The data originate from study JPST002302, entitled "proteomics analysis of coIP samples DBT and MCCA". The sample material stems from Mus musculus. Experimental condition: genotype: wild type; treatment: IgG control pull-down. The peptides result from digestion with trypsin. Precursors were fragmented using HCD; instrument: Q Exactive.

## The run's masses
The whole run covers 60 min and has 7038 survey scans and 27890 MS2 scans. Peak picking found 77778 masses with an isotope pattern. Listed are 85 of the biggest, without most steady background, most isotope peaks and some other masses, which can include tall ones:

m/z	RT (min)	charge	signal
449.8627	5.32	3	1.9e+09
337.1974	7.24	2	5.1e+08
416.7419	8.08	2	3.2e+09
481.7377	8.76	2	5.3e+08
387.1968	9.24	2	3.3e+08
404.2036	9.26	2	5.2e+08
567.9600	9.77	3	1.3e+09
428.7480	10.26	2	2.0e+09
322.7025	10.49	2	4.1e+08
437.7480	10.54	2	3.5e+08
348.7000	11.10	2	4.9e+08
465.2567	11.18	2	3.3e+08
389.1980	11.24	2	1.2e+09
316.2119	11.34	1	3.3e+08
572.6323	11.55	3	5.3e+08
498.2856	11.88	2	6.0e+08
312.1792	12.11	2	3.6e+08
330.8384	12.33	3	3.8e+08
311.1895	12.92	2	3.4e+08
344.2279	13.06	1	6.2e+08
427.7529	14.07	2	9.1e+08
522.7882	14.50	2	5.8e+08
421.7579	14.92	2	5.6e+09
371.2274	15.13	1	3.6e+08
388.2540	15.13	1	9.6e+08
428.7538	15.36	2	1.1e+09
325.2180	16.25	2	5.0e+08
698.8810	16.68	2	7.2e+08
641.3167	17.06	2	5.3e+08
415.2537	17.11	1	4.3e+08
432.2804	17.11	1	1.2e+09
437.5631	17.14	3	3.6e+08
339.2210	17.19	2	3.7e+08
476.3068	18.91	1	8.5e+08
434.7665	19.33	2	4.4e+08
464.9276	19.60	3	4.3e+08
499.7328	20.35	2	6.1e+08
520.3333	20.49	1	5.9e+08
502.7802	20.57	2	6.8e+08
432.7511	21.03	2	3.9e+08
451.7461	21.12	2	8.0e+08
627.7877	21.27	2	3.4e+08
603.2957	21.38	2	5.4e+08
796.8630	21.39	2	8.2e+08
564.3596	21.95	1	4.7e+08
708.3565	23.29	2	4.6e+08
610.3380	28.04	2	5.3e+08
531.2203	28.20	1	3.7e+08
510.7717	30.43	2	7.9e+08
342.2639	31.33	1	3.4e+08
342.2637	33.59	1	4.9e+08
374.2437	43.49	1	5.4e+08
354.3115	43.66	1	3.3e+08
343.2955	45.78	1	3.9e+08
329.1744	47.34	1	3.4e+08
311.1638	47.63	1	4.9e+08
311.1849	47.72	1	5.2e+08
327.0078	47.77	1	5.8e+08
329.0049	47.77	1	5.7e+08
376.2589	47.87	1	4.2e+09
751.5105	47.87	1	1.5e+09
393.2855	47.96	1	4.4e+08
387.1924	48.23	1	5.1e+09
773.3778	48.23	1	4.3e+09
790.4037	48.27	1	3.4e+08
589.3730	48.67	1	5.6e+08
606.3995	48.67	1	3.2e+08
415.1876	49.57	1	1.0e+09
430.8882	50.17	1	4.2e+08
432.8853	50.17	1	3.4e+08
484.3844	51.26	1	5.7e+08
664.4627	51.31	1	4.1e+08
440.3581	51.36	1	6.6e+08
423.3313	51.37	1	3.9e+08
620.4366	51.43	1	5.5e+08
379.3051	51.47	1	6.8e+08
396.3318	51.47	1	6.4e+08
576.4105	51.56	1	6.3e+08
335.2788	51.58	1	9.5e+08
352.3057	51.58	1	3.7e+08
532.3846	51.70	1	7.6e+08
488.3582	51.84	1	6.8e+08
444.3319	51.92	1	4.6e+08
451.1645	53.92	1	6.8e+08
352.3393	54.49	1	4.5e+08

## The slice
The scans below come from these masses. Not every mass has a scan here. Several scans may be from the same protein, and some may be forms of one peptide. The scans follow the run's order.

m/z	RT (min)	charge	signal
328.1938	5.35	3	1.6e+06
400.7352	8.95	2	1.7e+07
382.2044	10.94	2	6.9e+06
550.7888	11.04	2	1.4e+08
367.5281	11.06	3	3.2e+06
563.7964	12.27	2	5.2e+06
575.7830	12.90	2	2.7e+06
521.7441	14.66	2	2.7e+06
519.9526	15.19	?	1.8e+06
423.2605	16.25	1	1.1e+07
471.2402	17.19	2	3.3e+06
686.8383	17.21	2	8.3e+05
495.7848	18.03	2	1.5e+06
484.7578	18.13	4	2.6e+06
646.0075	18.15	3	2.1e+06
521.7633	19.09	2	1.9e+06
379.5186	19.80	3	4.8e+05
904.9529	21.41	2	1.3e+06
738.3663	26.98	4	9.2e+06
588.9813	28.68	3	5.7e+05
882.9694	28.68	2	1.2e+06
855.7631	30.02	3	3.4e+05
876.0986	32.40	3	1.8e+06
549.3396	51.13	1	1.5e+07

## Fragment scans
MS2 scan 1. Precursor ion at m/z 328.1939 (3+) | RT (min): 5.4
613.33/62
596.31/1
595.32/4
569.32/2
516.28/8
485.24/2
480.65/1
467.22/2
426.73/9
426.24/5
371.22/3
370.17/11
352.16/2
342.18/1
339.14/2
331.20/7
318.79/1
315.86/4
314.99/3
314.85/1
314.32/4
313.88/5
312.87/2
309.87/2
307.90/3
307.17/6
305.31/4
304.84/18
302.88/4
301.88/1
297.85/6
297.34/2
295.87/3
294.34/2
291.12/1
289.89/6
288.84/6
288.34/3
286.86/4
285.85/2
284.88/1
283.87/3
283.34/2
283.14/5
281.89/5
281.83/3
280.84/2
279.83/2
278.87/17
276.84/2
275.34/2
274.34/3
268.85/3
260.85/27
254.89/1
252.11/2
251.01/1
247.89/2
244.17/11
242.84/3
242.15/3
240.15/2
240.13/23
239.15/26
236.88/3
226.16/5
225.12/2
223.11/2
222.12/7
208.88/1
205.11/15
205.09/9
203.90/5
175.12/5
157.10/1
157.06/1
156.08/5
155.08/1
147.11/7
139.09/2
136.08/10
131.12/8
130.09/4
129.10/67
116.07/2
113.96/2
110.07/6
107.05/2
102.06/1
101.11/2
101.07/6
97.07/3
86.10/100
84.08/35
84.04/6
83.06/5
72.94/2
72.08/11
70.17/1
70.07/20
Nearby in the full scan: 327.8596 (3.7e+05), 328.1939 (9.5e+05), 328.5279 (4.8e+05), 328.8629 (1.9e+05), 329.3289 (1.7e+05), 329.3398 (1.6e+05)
Peptide candidates:
1. LQKPGQSPK (confident)
Protein: a variant or close relative of Igk protein (Igk, Q58EU8)
Peak assignments:
y1: 147.11
y2: 244.17
y3: 331.20
y5: 516.28
y6: 613.33
y6^2: 307.17
y7^2: 371.22
b2: 242.15
y1-H2O: 129.10
y1-NH3: 130.09
y2-H2O: 226.16
y3-H2O^2: 157.10
y6-H2O: 595.32
y6-NH3: 596.31
y8-H2O^2: 426.24
y8-NH3^2: 426.73
b2-NH3: 225.12
internal PGQ: 283.14
internal PGQS: 370.17
internal PGQSP: 467.22
imm. P: 70.07
imm. Q-NH3: 84.04
imm. K-NH3: 84.08
imm. L/I: 86.10
imm. Q: 101.07
imm. K: 101.11

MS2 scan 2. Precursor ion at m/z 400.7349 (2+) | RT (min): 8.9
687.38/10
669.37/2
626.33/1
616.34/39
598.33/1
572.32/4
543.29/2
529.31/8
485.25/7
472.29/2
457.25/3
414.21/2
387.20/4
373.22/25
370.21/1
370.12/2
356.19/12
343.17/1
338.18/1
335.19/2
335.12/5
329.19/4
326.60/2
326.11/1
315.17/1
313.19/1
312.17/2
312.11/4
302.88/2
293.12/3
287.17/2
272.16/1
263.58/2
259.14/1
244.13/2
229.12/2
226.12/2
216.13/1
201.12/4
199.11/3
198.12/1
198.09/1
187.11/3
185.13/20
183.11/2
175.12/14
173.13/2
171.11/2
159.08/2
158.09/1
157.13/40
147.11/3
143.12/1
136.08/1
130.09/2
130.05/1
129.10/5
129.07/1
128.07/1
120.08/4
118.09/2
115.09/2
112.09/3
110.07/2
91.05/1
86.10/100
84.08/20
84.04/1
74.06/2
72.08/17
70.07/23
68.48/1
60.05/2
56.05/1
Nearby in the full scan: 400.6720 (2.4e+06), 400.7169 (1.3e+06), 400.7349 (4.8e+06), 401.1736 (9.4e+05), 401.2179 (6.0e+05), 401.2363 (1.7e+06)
Peptide candidates:
1. LASGVPTR (confident)
Protein: a variant or close relative of Igk protein (Igk, Q58EU8)
Peak assignments:
y1: 175.12
y3: 373.22
y4: 472.29
y5: 529.31
y6: 616.34
y7: 687.38
b2: 185.13
b3: 272.16
y1-NH3: 158.09
y2-NH3: 259.14
y3-NH3: 356.19
y6-H2O: 598.33
y7-H2O: 669.37
y7-H2O^2: 335.19
a2: 157.13
internal AS: 159.08
internal PT-CO: 171.11
internal PT: 199.11
internal SGV-H2O: 226.12
internal SGV: 244.13
internal ASGV: 315.17
imm. S: 60.05
imm. P: 70.07
imm. V: 72.08
imm. T: 74.06
imm. L/I: 86.10
imm. R-NH3: 112.09

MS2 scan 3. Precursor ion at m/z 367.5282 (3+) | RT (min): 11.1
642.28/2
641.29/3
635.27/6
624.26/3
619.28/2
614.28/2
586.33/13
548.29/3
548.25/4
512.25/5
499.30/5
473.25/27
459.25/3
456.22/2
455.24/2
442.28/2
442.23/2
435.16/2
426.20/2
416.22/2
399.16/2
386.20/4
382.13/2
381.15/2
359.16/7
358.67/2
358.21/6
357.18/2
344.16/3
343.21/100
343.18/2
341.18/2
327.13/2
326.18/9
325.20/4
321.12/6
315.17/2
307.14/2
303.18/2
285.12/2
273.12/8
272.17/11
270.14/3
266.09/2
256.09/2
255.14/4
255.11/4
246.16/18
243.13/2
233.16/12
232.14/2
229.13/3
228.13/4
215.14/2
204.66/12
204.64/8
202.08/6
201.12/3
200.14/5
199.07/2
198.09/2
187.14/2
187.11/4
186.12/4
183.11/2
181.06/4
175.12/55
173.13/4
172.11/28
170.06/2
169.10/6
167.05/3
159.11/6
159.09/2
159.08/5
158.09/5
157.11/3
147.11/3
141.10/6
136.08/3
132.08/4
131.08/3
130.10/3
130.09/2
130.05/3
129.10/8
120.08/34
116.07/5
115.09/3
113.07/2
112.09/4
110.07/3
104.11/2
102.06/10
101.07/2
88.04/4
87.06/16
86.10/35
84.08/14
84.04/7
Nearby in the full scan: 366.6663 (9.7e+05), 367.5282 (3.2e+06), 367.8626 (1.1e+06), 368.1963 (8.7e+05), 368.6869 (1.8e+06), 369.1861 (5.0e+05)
Peptide candidates:
1. ASNLESGVPAR (confident)
Protein: a variant or close relative of Igk protein (Igk, Q58EU8)
Peak assignments:
y1: 175.12
y2: 246.16
y3: 343.21
y3^2: 172.11
y4: 442.28
y5: 499.30
y6: 586.33
b2: 159.08
b3: 273.12
b4: 386.20
y1-H2O: 157.11
y1-NH3: 158.09
y2-NH3: 229.13
y3-H2O: 325.20
y3-NH3: 326.18
b3-H2O: 255.11
b3-NH3: 256.09
b7-H2O: 641.29
a2: 131.08
a4: 358.21
internal PA-CO: 141.10
internal PA: 169.10
internal NL-CO: 200.14
internal SN: 202.08
internal LE-CO: 215.14
internal NL: 228.13
internal LE: 243.13
internal SNL: 315.17
internal SGVP: 341.18
internal NLE: 357.18
imm. E-H2O: 84.04
imm. L/I: 86.10
imm. N: 87.06
imm. E: 102.06
imm. R-NH3: 112.09

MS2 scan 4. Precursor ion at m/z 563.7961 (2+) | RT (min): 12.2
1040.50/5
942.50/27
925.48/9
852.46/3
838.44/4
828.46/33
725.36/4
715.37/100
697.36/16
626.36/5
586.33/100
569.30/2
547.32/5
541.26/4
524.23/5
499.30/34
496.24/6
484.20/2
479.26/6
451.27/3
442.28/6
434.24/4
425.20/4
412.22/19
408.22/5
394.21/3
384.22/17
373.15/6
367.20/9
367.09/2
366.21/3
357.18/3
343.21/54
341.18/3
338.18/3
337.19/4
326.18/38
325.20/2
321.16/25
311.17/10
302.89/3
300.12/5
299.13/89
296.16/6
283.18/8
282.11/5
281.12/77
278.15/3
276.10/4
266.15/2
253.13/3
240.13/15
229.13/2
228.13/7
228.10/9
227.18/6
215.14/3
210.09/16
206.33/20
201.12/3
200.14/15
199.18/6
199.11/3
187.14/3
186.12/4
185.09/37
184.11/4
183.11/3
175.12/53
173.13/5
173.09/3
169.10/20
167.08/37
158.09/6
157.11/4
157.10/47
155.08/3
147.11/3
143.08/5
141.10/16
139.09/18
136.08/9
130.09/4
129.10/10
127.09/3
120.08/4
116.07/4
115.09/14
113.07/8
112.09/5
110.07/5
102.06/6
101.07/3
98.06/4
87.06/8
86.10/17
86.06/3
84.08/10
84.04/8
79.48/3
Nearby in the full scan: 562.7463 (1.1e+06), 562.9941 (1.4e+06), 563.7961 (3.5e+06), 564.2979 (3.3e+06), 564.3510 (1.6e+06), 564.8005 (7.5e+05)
Relative to scan 3, the neutral mass is about 26.01 Da heavier. Shared peaks include that scan's y1, y3, y4, y5 and y6. Shifted by that mass: scan 3's b2 to 185.09, b3 to 299.13, b4 to 412.22.
Peptide candidates:
1. [Delta:H(2)C(2)]-ASNLESGVPAR (probable)
Protein: a variant or close relative of Igk protein (Igk, Q58EU8)
Peak assignments:
y1: 175.12
y3: 343.21
y4: 442.28
y5: 499.30
y6: 586.33
y7: 715.37
y8: 828.46
y9: 942.50
b1: 98.06
b2: 185.09
b3: 299.13
b4: 412.22
b5: 541.26
y1-H2O: 157.11
y1-NH3: 158.09
y2-NH3: 229.13
y3-H2O: 325.20
y3-NH3: 326.18
y6-NH3: 569.30
y7-H2O: 697.36
y9-NH3: 925.48
b2-H2O: 167.08
b3-H2O: 281.12
b3-NH3: 282.11
b4-H2O: 394.21
b5-NH3: 524.23
a2: 157.10
a4: 384.22
internal PA-CO: 141.10
internal PA: 169.10
internal NL-CO: 200.14
internal NL: 228.13
internal SGVP: 341.18
internal NLE: 357.18
imm. E-H2O: 84.04
imm. L/I: 86.10
imm. N: 87.06
imm. E: 102.06
imm. R-NH3: 112.09

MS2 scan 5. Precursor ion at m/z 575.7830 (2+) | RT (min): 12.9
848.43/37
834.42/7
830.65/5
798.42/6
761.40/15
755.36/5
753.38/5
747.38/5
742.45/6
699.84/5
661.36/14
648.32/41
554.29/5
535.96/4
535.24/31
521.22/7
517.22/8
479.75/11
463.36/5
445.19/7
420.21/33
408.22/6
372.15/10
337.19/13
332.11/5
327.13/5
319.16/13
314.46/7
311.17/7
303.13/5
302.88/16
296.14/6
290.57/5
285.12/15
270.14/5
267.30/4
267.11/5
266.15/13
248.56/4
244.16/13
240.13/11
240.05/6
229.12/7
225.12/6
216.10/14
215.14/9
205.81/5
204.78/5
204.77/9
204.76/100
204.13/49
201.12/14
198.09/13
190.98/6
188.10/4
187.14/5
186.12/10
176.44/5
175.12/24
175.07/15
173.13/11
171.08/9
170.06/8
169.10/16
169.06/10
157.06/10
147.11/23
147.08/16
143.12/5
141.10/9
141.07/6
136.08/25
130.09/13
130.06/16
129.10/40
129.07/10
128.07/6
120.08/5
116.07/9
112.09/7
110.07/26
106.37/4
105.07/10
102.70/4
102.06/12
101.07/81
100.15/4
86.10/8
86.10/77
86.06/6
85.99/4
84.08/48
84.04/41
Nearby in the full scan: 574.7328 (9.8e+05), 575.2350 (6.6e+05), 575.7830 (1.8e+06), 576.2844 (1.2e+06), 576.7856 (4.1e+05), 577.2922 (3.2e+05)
Peptide candidates: no reliable match

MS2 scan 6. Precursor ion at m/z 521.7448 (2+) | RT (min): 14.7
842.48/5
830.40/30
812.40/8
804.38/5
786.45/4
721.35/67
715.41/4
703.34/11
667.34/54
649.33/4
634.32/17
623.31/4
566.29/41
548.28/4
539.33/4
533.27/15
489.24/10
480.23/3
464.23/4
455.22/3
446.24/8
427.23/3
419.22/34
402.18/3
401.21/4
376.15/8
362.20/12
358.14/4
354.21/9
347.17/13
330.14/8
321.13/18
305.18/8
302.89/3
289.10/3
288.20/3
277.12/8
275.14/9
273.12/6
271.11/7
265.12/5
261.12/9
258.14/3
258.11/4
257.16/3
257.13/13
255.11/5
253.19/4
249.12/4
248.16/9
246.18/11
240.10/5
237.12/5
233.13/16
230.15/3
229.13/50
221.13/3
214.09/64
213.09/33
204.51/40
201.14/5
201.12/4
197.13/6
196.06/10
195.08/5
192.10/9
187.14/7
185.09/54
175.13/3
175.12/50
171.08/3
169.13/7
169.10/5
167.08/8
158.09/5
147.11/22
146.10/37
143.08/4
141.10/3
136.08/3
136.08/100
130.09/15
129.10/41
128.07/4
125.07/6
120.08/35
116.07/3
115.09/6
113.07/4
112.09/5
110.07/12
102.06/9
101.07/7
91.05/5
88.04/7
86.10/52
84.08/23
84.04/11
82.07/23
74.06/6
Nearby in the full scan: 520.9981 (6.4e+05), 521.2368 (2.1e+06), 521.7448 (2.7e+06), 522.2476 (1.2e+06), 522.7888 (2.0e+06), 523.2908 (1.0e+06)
Peptide candidates:
1. DPYTFGGGTK (confident)
Protein: a variant or close relative of Igk protein (Igk, Q58EU8)
Peak assignments:
y1: 147.11
y2: 248.16
y3: 305.18
y4: 362.20
y5: 419.22
y6: 566.29
y7: 667.34
y8: 830.40
y9^2: 464.23
b2: 213.09
b3: 376.15
y1-H2O: 129.10
y1-NH3: 130.09
y2-H2O: 230.15
y5-H2O: 401.21
y6-H2O: 548.28
y6-NH3^2: 275.14
y7-H2O: 649.33
y8-H2O: 812.40
y9-H2O^2: 455.22
b2-H2O: 195.08
b3-H2O: 358.14
a1: 88.04
a2: 185.09
internal GGGT: 273.12
imm. T: 74.06
imm. K-NH3: 84.08
imm. F: 120.08
imm. Y: 136.08

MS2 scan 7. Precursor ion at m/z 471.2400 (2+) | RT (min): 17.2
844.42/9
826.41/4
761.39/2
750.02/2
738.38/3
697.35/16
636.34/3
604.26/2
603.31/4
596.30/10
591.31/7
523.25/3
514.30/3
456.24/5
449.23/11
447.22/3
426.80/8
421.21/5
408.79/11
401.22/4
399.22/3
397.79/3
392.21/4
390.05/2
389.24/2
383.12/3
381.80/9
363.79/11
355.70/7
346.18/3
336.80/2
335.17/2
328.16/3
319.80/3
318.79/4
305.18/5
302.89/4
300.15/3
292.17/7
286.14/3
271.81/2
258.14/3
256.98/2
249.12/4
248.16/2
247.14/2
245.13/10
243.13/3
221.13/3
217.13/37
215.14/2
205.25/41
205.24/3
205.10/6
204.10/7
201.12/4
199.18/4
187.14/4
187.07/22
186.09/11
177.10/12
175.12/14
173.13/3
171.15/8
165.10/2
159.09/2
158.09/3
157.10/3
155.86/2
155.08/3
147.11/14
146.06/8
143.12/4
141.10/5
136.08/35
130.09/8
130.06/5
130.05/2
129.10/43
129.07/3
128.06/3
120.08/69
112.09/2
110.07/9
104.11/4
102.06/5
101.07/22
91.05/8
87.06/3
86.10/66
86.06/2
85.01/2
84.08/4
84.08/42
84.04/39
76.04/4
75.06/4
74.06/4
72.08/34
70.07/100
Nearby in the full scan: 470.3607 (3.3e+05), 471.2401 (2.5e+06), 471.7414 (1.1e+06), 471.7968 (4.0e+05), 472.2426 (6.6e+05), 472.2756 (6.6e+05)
Peptide candidates:
1. PFTFGSGTK (confident)
Protein: a variant or close relative of Igk protein (Igk, Q58EU8)
Peak assignments:
y1: 147.11
y2: 248.16
y3: 305.18
y4: 392.21
y5: 449.23
y6: 596.30
y7: 697.35
y8: 844.42
b2: 245.13
b3: 346.18
y1-H2O: 129.10
y1-NH3: 130.09
y8-H2O: 826.41
b3-H2O: 328.16
a2: 217.13
imm. P: 70.07
imm. T: 74.06
imm. K-NH3: 84.08
imm. F: 120.08

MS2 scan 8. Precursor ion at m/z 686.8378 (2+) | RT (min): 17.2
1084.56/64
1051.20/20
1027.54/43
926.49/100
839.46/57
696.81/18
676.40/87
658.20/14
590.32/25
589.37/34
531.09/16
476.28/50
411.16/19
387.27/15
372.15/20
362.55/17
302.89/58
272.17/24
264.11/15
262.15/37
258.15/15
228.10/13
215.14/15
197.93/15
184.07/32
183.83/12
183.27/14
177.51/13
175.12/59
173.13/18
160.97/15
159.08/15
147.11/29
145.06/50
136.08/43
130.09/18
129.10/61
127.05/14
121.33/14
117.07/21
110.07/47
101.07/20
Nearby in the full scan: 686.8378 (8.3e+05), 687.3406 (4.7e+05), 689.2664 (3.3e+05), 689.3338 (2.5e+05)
Peptide candidates:
1. GSGSGTSYSLTISR (confident)
Protein: a variant or close relative of Igk protein (Igk, Q58EU8)
Peak assignments:
y1: 175.12
y2: 262.15
y4: 476.28
y5: 589.37
y6: 676.40
y7: 839.46
y8: 926.49
y9: 1027.54
y10: 1084.56
b2: 145.06
b2-H2O: 127.05
b3-H2O: 184.07
a2: 117.07
internal GT: 159.08
internal LT: 215.14
imm. Y: 136.08

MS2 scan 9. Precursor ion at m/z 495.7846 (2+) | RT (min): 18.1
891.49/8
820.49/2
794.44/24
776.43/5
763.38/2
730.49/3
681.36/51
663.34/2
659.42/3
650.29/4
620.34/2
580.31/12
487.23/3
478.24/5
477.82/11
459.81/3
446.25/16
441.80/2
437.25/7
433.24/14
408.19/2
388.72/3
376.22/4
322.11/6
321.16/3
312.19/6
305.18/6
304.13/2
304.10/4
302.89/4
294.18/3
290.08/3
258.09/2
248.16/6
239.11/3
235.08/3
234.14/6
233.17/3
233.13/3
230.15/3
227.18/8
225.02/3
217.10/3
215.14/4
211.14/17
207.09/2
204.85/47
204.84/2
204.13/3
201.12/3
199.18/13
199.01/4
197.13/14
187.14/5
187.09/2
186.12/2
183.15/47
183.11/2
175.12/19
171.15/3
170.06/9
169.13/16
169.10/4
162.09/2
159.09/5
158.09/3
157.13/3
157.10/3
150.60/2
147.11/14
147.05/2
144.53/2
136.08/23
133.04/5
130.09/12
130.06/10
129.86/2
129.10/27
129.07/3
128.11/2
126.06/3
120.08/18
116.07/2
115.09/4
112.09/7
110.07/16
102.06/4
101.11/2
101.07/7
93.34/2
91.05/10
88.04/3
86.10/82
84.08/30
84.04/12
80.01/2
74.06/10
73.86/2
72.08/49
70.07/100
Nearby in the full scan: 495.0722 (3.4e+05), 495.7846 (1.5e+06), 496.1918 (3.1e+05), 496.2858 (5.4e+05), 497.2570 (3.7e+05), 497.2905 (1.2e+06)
Peptide candidates:
1. VPLTFGAGTK (confident)
Protein: a variant or close relative of Igk protein (Igk, Q58EU8)
Peak assignments:
y1: 147.11
y2: 248.16
y3: 305.18
y4: 376.22
y5: 433.24
y6: 580.31
y7: 681.36
y8: 794.44
y9: 891.49
y9^2: 446.25
b2: 197.13
y1-H2O: 129.10
y1-NH3: 130.09
y2-H2O: 230.15
y7-H2O: 663.34
y8-H2O: 776.43
y8-H2O^2: 388.72
y9-H2O^2: 437.25
a2: 169.13
internal GA-CO: 101.07
internal GA: 129.07
internal PL-CO: 183.15
internal LT-CO: 187.14
internal PL: 211.14
internal LT: 215.14
internal PLT-H2O: 294.18
internal PLT: 312.19
imm. P: 70.07
imm. V: 72.08
imm. T: 74.06
imm. K-NH3: 84.08
imm. L/I: 86.10
imm. K: 101.11
imm. F: 120.08

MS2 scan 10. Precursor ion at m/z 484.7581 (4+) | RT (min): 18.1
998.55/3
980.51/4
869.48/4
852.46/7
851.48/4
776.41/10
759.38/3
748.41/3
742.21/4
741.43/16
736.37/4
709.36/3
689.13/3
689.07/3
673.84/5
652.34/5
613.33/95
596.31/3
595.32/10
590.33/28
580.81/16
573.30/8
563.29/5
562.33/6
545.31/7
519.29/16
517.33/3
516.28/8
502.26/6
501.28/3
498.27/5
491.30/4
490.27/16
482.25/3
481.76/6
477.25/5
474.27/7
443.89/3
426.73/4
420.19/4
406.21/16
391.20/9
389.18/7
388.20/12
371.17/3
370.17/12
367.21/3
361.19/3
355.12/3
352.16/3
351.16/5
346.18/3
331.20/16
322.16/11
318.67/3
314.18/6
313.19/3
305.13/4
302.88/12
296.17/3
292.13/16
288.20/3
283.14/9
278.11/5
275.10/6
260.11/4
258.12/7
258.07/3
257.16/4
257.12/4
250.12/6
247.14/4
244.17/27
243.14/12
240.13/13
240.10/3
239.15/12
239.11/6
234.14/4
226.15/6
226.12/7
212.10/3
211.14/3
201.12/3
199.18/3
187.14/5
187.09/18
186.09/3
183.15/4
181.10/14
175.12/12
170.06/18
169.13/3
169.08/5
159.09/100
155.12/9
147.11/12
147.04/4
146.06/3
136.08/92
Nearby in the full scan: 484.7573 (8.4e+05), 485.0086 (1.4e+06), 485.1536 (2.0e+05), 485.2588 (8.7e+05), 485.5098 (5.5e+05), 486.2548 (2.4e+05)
Peptide candidates:
1. KNYLAWYQQKPGQSPK (confident)
Protein: a variant or close relative of Igk protein (Igk, Q58EU8)
Peak assignments:
y1: 147.11
y2: 244.17
y3: 331.20
y5: 516.28
y6: 613.33
y7: 741.43
y8: 869.48
y10^2: 580.81
y11^2: 673.84
y12^2: 709.36
b2: 243.14
b3: 406.21
b4: 519.29
b5: 590.33
b6: 776.41
y2-H2O: 226.15
y3-H2O: 313.19
y5-H2O: 498.27
y6-H2O: 595.32
y8-H2O: 851.48
y8-NH3: 852.46
y8-NH3^2: 426.73
y9-NH3: 980.51
y9-H2O^2: 490.27
b2-NH3: 226.12
b3-H2O: 388.20
b3-NH3: 389.18
b4-H2O: 501.28
b4-NH3: 502.26
b5-NH3: 573.30
b6-NH3: 759.38
a4: 491.30
a5: 562.33
a6: 748.41
internal GQ: 186.09
internal NY-CO: 250.12
internal QQ: 257.12
internal QK: 257.16
internal AW: 258.12
internal NY: 278.11
internal PGQ: 283.14
internal YQ: 292.13
internal PGQS: 370.17
internal NYL: 391.20
internal YQQ: 420.19
imm. Y: 136.08
imm. W: 159.09

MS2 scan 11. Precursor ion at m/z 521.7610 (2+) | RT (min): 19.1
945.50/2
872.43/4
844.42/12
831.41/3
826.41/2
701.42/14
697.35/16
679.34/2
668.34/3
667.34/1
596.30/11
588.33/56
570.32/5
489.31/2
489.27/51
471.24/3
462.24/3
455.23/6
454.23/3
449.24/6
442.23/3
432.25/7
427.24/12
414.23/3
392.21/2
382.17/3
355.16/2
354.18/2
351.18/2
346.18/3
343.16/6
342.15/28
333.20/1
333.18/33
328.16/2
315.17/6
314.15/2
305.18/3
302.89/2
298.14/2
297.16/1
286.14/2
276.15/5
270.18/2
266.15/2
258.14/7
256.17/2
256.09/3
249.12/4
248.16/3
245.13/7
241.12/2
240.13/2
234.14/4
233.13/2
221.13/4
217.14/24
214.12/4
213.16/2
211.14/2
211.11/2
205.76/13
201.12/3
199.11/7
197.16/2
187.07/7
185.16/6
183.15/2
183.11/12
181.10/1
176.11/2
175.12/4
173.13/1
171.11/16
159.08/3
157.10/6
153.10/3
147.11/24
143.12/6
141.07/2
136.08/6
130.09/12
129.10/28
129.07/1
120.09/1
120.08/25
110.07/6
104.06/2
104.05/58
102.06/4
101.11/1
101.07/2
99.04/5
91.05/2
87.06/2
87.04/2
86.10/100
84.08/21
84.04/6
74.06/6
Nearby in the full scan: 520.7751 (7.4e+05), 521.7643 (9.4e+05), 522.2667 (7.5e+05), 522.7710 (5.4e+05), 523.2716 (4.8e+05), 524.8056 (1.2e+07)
Compared with scan 7, this peptide measures about 101.04 Da heavier. Shared peaks include scan 7's y1, y2, y3, y4, y5, y6, y7 and y8. Moved by the same mass: that scan's b2 to 346.18 (b3 here).
Peptide candidates:
1. TPFTFGSGTK (probable)
Protein: a variant or close relative of Igk protein (Igk, Q58EU8)
Peak assignments:
y1: 147.11
y2: 248.16
y3: 305.18
y4: 392.21
y5: 449.24
y6: 596.30
y7: 697.35
y8: 844.42
y9^2: 471.24
b2: 199.11
b3: 346.18
y1-H2O: 129.10
y1-NH3: 130.09
y7-H2O: 679.34
y8-H2O: 826.41
y9-H2O^2: 462.24
b2-H2O: 181.10
b3-H2O: 328.16
a1: 74.06
a2: 171.11
imm. K-NH3: 84.08
imm. K: 101.11
imm. F: 120.08

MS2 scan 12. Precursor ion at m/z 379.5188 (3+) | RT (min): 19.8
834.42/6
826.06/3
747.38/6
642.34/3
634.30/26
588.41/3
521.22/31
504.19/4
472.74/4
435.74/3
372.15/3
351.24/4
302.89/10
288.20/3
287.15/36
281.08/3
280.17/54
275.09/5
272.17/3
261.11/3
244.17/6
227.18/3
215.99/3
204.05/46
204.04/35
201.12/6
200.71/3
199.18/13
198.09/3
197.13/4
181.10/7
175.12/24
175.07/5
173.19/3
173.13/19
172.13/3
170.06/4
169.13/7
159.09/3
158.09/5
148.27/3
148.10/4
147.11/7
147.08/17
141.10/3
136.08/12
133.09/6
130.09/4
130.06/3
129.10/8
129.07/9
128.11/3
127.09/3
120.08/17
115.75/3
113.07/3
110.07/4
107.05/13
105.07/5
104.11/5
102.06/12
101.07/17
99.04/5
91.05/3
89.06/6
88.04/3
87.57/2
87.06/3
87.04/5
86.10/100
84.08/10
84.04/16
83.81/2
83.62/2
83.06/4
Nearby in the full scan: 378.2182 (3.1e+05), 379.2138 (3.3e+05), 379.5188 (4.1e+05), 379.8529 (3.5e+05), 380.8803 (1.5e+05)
Peptide candidates:
1. SSQSLLDSDGK (confident)
Protein: a variant or close relative of Igk protein (Igk, Q58EU8)
Peak assignments:
y1: 147.11
y5: 521.22
y5^2: 261.11
y6: 634.30
y7: 747.38
y8: 834.42
b2: 175.07
y1-H2O: 129.10
y1-NH3: 130.09
y5-NH3: 504.19
y9-H2O^2: 472.74
b4-H2O: 372.15
a2: 147.08
imm. Q-NH3: 84.04
imm. K-NH3: 84.08
imm. L/I: 86.10
imm. D: 88.04
imm. Q: 101.07

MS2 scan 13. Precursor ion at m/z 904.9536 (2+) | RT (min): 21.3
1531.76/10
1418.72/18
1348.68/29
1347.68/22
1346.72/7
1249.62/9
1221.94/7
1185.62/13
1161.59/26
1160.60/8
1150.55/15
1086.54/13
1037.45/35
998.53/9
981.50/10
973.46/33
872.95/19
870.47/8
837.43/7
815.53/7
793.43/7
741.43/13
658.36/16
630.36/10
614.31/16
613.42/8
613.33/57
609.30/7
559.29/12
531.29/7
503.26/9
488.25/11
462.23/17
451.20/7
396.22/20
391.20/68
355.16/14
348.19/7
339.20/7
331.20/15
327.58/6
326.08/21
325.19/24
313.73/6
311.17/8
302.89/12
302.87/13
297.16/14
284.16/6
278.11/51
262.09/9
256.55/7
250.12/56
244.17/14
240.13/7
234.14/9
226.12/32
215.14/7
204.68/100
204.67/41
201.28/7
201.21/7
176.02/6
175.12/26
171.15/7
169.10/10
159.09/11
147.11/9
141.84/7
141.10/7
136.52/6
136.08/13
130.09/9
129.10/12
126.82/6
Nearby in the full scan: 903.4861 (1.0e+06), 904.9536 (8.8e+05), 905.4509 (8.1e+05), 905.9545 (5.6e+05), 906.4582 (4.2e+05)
Against scan 10, the neutral mass is about 127.11 Da lighter. Recurring here: that scan's y1, y2, y3, y6 and y7.
Peptide candidates:
1. NYLAWYQQ[Deamidated]KPGQSPK (confident)
Protein: a variant or close relative of Igk protein (Igk, Q58EU8)
Peak assignments:
y1: 147.11
y2: 244.17
y3: 331.20
y6: 613.33
y7: 741.43
y8: 870.47
y9: 998.53
y10: 1161.59
y11: 1347.68
y12: 1418.72
b2: 278.11
b3: 391.20
b4: 462.23
y1-H2O: 129.10
y1-NH3: 130.09
y9-NH3: 981.50
a2: 250.12
internal YLA: 348.19
imm. Y: 136.08
imm. W: 159.09
y11 13C: 1348.68

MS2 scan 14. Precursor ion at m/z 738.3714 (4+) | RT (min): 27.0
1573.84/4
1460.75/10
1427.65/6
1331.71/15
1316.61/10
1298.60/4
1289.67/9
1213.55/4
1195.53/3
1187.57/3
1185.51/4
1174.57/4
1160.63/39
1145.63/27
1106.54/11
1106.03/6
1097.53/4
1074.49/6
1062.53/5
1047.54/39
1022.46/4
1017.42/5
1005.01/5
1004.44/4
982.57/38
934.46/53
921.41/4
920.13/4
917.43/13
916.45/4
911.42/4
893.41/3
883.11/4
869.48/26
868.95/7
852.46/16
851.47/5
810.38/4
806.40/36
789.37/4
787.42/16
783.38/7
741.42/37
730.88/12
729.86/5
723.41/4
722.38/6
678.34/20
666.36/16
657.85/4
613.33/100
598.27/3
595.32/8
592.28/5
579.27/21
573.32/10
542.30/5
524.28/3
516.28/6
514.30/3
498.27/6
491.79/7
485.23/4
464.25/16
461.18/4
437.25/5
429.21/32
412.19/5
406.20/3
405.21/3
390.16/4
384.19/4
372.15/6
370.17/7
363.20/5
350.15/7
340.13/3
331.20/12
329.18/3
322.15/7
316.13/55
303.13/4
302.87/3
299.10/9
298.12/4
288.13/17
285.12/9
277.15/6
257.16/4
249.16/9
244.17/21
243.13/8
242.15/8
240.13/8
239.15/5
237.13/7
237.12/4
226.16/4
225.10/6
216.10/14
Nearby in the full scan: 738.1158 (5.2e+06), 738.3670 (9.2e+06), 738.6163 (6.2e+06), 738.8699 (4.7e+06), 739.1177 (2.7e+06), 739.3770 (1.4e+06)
Peptide candidates:
1. SSQSIVHSNGNTYLEWYLQKPGQSPK isolated at M+2 (probable)
Peak assignments:
y2: 244.17
y3: 331.20
y5: 516.28
y6: 613.33
y7: 741.42
y8: 869.48
y9: 982.57
y9^2: 491.79
y10: 1145.63
y10^2: 573.32
y11: 1331.71
y11^2: 666.36
y12: 1460.75
y12^2: 730.88
y13: 1573.84
y13^2: 787.42
y14^2: 868.95
y17^2: 1005.01
b3: 303.13
b4: 390.16
y2-H2O: 226.16
y5-H2O: 498.27
y6-H2O: 595.32
y7-H2O: 723.41
y8-H2O: 851.47
y8-NH3: 852.46
y11-NH3^2: 657.85
b3-H2O: 285.12
b4-H2O: 372.15
b5-H2O: 485.23
b12-NH3: 1195.53
b12-NH3^2: 598.27
b16-H2O^2: 893.41
internal HS: 225.10
internal VH: 237.13
internal LQ: 242.15
internal LE: 243.13
internal YL-CO: 249.16
internal QK: 257.16
internal YL: 277.15
internal EW-CO: 288.13
internal EW-H2O: 298.12
internal EW: 316.13
internal WY-CO: 322.15
internal QSI: 329.18
internal WY: 350.15
internal PGQS: 370.17
internal YLQ: 405.21
internal YLE: 406.20
internal LEW: 429.21
internal SIVH: 437.25
internal YLEW: 592.28

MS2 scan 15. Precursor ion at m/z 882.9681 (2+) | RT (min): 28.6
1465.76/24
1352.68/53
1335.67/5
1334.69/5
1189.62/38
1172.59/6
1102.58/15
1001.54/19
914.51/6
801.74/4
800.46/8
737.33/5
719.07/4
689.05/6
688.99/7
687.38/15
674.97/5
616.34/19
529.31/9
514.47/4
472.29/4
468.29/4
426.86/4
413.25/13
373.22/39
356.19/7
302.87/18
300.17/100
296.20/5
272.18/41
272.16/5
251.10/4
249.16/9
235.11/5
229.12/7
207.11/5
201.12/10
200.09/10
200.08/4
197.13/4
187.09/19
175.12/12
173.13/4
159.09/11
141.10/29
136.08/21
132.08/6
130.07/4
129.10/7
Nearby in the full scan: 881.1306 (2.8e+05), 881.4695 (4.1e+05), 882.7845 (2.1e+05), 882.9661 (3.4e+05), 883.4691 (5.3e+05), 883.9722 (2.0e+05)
Against scan 2, the neutral mass is about 964.47 Da heavier. Shared peaks include that scan's y1, y3, y4, y5, y6 and y7.
Peptide candidates:
1. LWIYSTSNLASGVPTR (confident)
Protein: a variant or close relative of Igk protein (Igk, Q58EU8)
Peak assignments:
y1: 175.12
y3: 373.22
y4: 472.29
y5: 529.31
y6: 616.34
y7: 687.38
y8: 800.46
y9: 914.51
y10: 1001.54
y11: 1102.58
y12: 1189.62
y13: 1352.68
y14: 1465.76
b2: 300.17
b3: 413.25
y3-NH3: 356.19
y12-NH3: 1172.59
a2: 272.18
internal VP: 197.13
internal YS: 251.10
internal LAS: 272.16
imm. Y: 136.08
imm. W: 159.09

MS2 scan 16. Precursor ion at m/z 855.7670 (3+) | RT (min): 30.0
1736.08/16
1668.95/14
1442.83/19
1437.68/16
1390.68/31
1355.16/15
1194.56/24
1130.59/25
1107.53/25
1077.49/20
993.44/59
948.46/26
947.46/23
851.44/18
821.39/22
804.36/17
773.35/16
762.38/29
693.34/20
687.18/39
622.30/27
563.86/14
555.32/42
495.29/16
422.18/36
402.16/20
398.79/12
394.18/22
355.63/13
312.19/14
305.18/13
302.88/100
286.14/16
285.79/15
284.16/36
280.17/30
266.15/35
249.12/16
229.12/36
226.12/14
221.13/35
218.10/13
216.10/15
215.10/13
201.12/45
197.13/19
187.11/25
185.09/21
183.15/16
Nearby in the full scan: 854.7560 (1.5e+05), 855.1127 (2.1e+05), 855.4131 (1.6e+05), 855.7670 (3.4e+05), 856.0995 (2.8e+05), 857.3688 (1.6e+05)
Peptide candidates:
1. DVVMTQTPLSLSVSLGDQASISC[Carbamidomethyl]R isolated at M+1 (probable)
Protein: a variant or close relative of Igk protein (Igk, Q58EU8)
Peak assignments:
y3: 422.18
y5: 622.30
y6: 693.34
y7: 821.39
y9: 993.44
b2: 215.10
y7-NH3: 804.36
a2: 187.11

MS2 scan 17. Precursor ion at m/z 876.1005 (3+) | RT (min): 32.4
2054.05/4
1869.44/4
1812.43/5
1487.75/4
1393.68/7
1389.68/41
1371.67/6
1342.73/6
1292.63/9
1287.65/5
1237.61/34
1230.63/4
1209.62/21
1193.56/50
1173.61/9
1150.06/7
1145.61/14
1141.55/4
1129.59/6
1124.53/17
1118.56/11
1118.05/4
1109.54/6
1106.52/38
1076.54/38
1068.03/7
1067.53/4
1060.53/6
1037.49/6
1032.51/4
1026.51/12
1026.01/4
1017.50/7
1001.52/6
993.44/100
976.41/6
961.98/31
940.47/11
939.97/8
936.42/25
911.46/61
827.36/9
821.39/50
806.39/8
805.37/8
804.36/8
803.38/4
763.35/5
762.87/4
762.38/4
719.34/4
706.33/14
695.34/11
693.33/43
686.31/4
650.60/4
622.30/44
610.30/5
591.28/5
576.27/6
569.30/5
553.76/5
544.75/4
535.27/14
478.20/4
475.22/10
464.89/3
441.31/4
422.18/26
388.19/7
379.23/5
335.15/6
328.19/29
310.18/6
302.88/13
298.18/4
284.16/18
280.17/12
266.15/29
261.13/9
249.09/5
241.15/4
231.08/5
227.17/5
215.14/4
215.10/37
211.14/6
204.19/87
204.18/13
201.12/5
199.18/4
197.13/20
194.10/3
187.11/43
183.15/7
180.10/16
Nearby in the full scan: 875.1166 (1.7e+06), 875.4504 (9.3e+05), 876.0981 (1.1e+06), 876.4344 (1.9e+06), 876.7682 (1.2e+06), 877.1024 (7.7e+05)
Peptide candidates: unassigned

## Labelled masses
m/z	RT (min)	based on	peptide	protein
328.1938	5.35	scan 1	LQKPGQSPK	a variant or close relative of Igk
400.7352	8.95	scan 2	LASGVPTR	a variant or close relative of Igk
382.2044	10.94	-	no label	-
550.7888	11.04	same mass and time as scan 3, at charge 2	ASNLESGVPAR	a variant or close relative of Igk
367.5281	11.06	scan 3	ASNLESGVPAR	a variant or close relative of Igk
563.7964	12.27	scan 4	[Delta:H(2)C(2)]-ASNLESGVPAR	a variant or close relative of Igk
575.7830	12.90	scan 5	no label	-
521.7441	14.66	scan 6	DPYTFGGGTK	a variant or close relative of Igk
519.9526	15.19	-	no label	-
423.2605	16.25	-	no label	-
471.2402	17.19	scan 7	PFTFGSGTK	a variant or close relative of Igk
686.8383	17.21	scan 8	GSGSGTSYSLTISR	a variant or close relative of Igk
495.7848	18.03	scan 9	VPLTFGAGTK	a variant or close relative of Igk
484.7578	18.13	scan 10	KNYLAWYQQKPGQSPK	a variant or close relative of Igk
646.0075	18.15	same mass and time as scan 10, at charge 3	KNYLAWYQQKPGQSPK	a variant or close relative of Igk
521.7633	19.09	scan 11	TPFTFGSGTK	a variant or close relative of Igk
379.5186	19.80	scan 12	SSQSLLDSDGK	a variant or close relative of Igk
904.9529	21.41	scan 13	NYLAWYQQ[Deamidated]KPGQSPK	a variant or close relative of Igk
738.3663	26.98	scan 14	SSQSIVHSNGNTYLEWYLQKPGQSPK isolated at M+2	-
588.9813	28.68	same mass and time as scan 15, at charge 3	LWIYSTSNLASGVPTR	a variant or close relative of Igk
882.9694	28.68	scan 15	LWIYSTSNLASGVPTR	a variant or close relative of Igk
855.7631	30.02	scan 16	DVVMTQTPLSLSVSLGDQASISC[Carbamidomethyl]R isolated at M+1	a variant or close relative of Igk
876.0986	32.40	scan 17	no label	-
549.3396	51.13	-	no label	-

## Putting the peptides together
- Scans 1, 2, 3, 4, 6, 7, 8, 9, 10, 11, 12, 13, 15 and 16: 13 peptides of Igk protein (Igk, Q58EU8) or of its close relatives.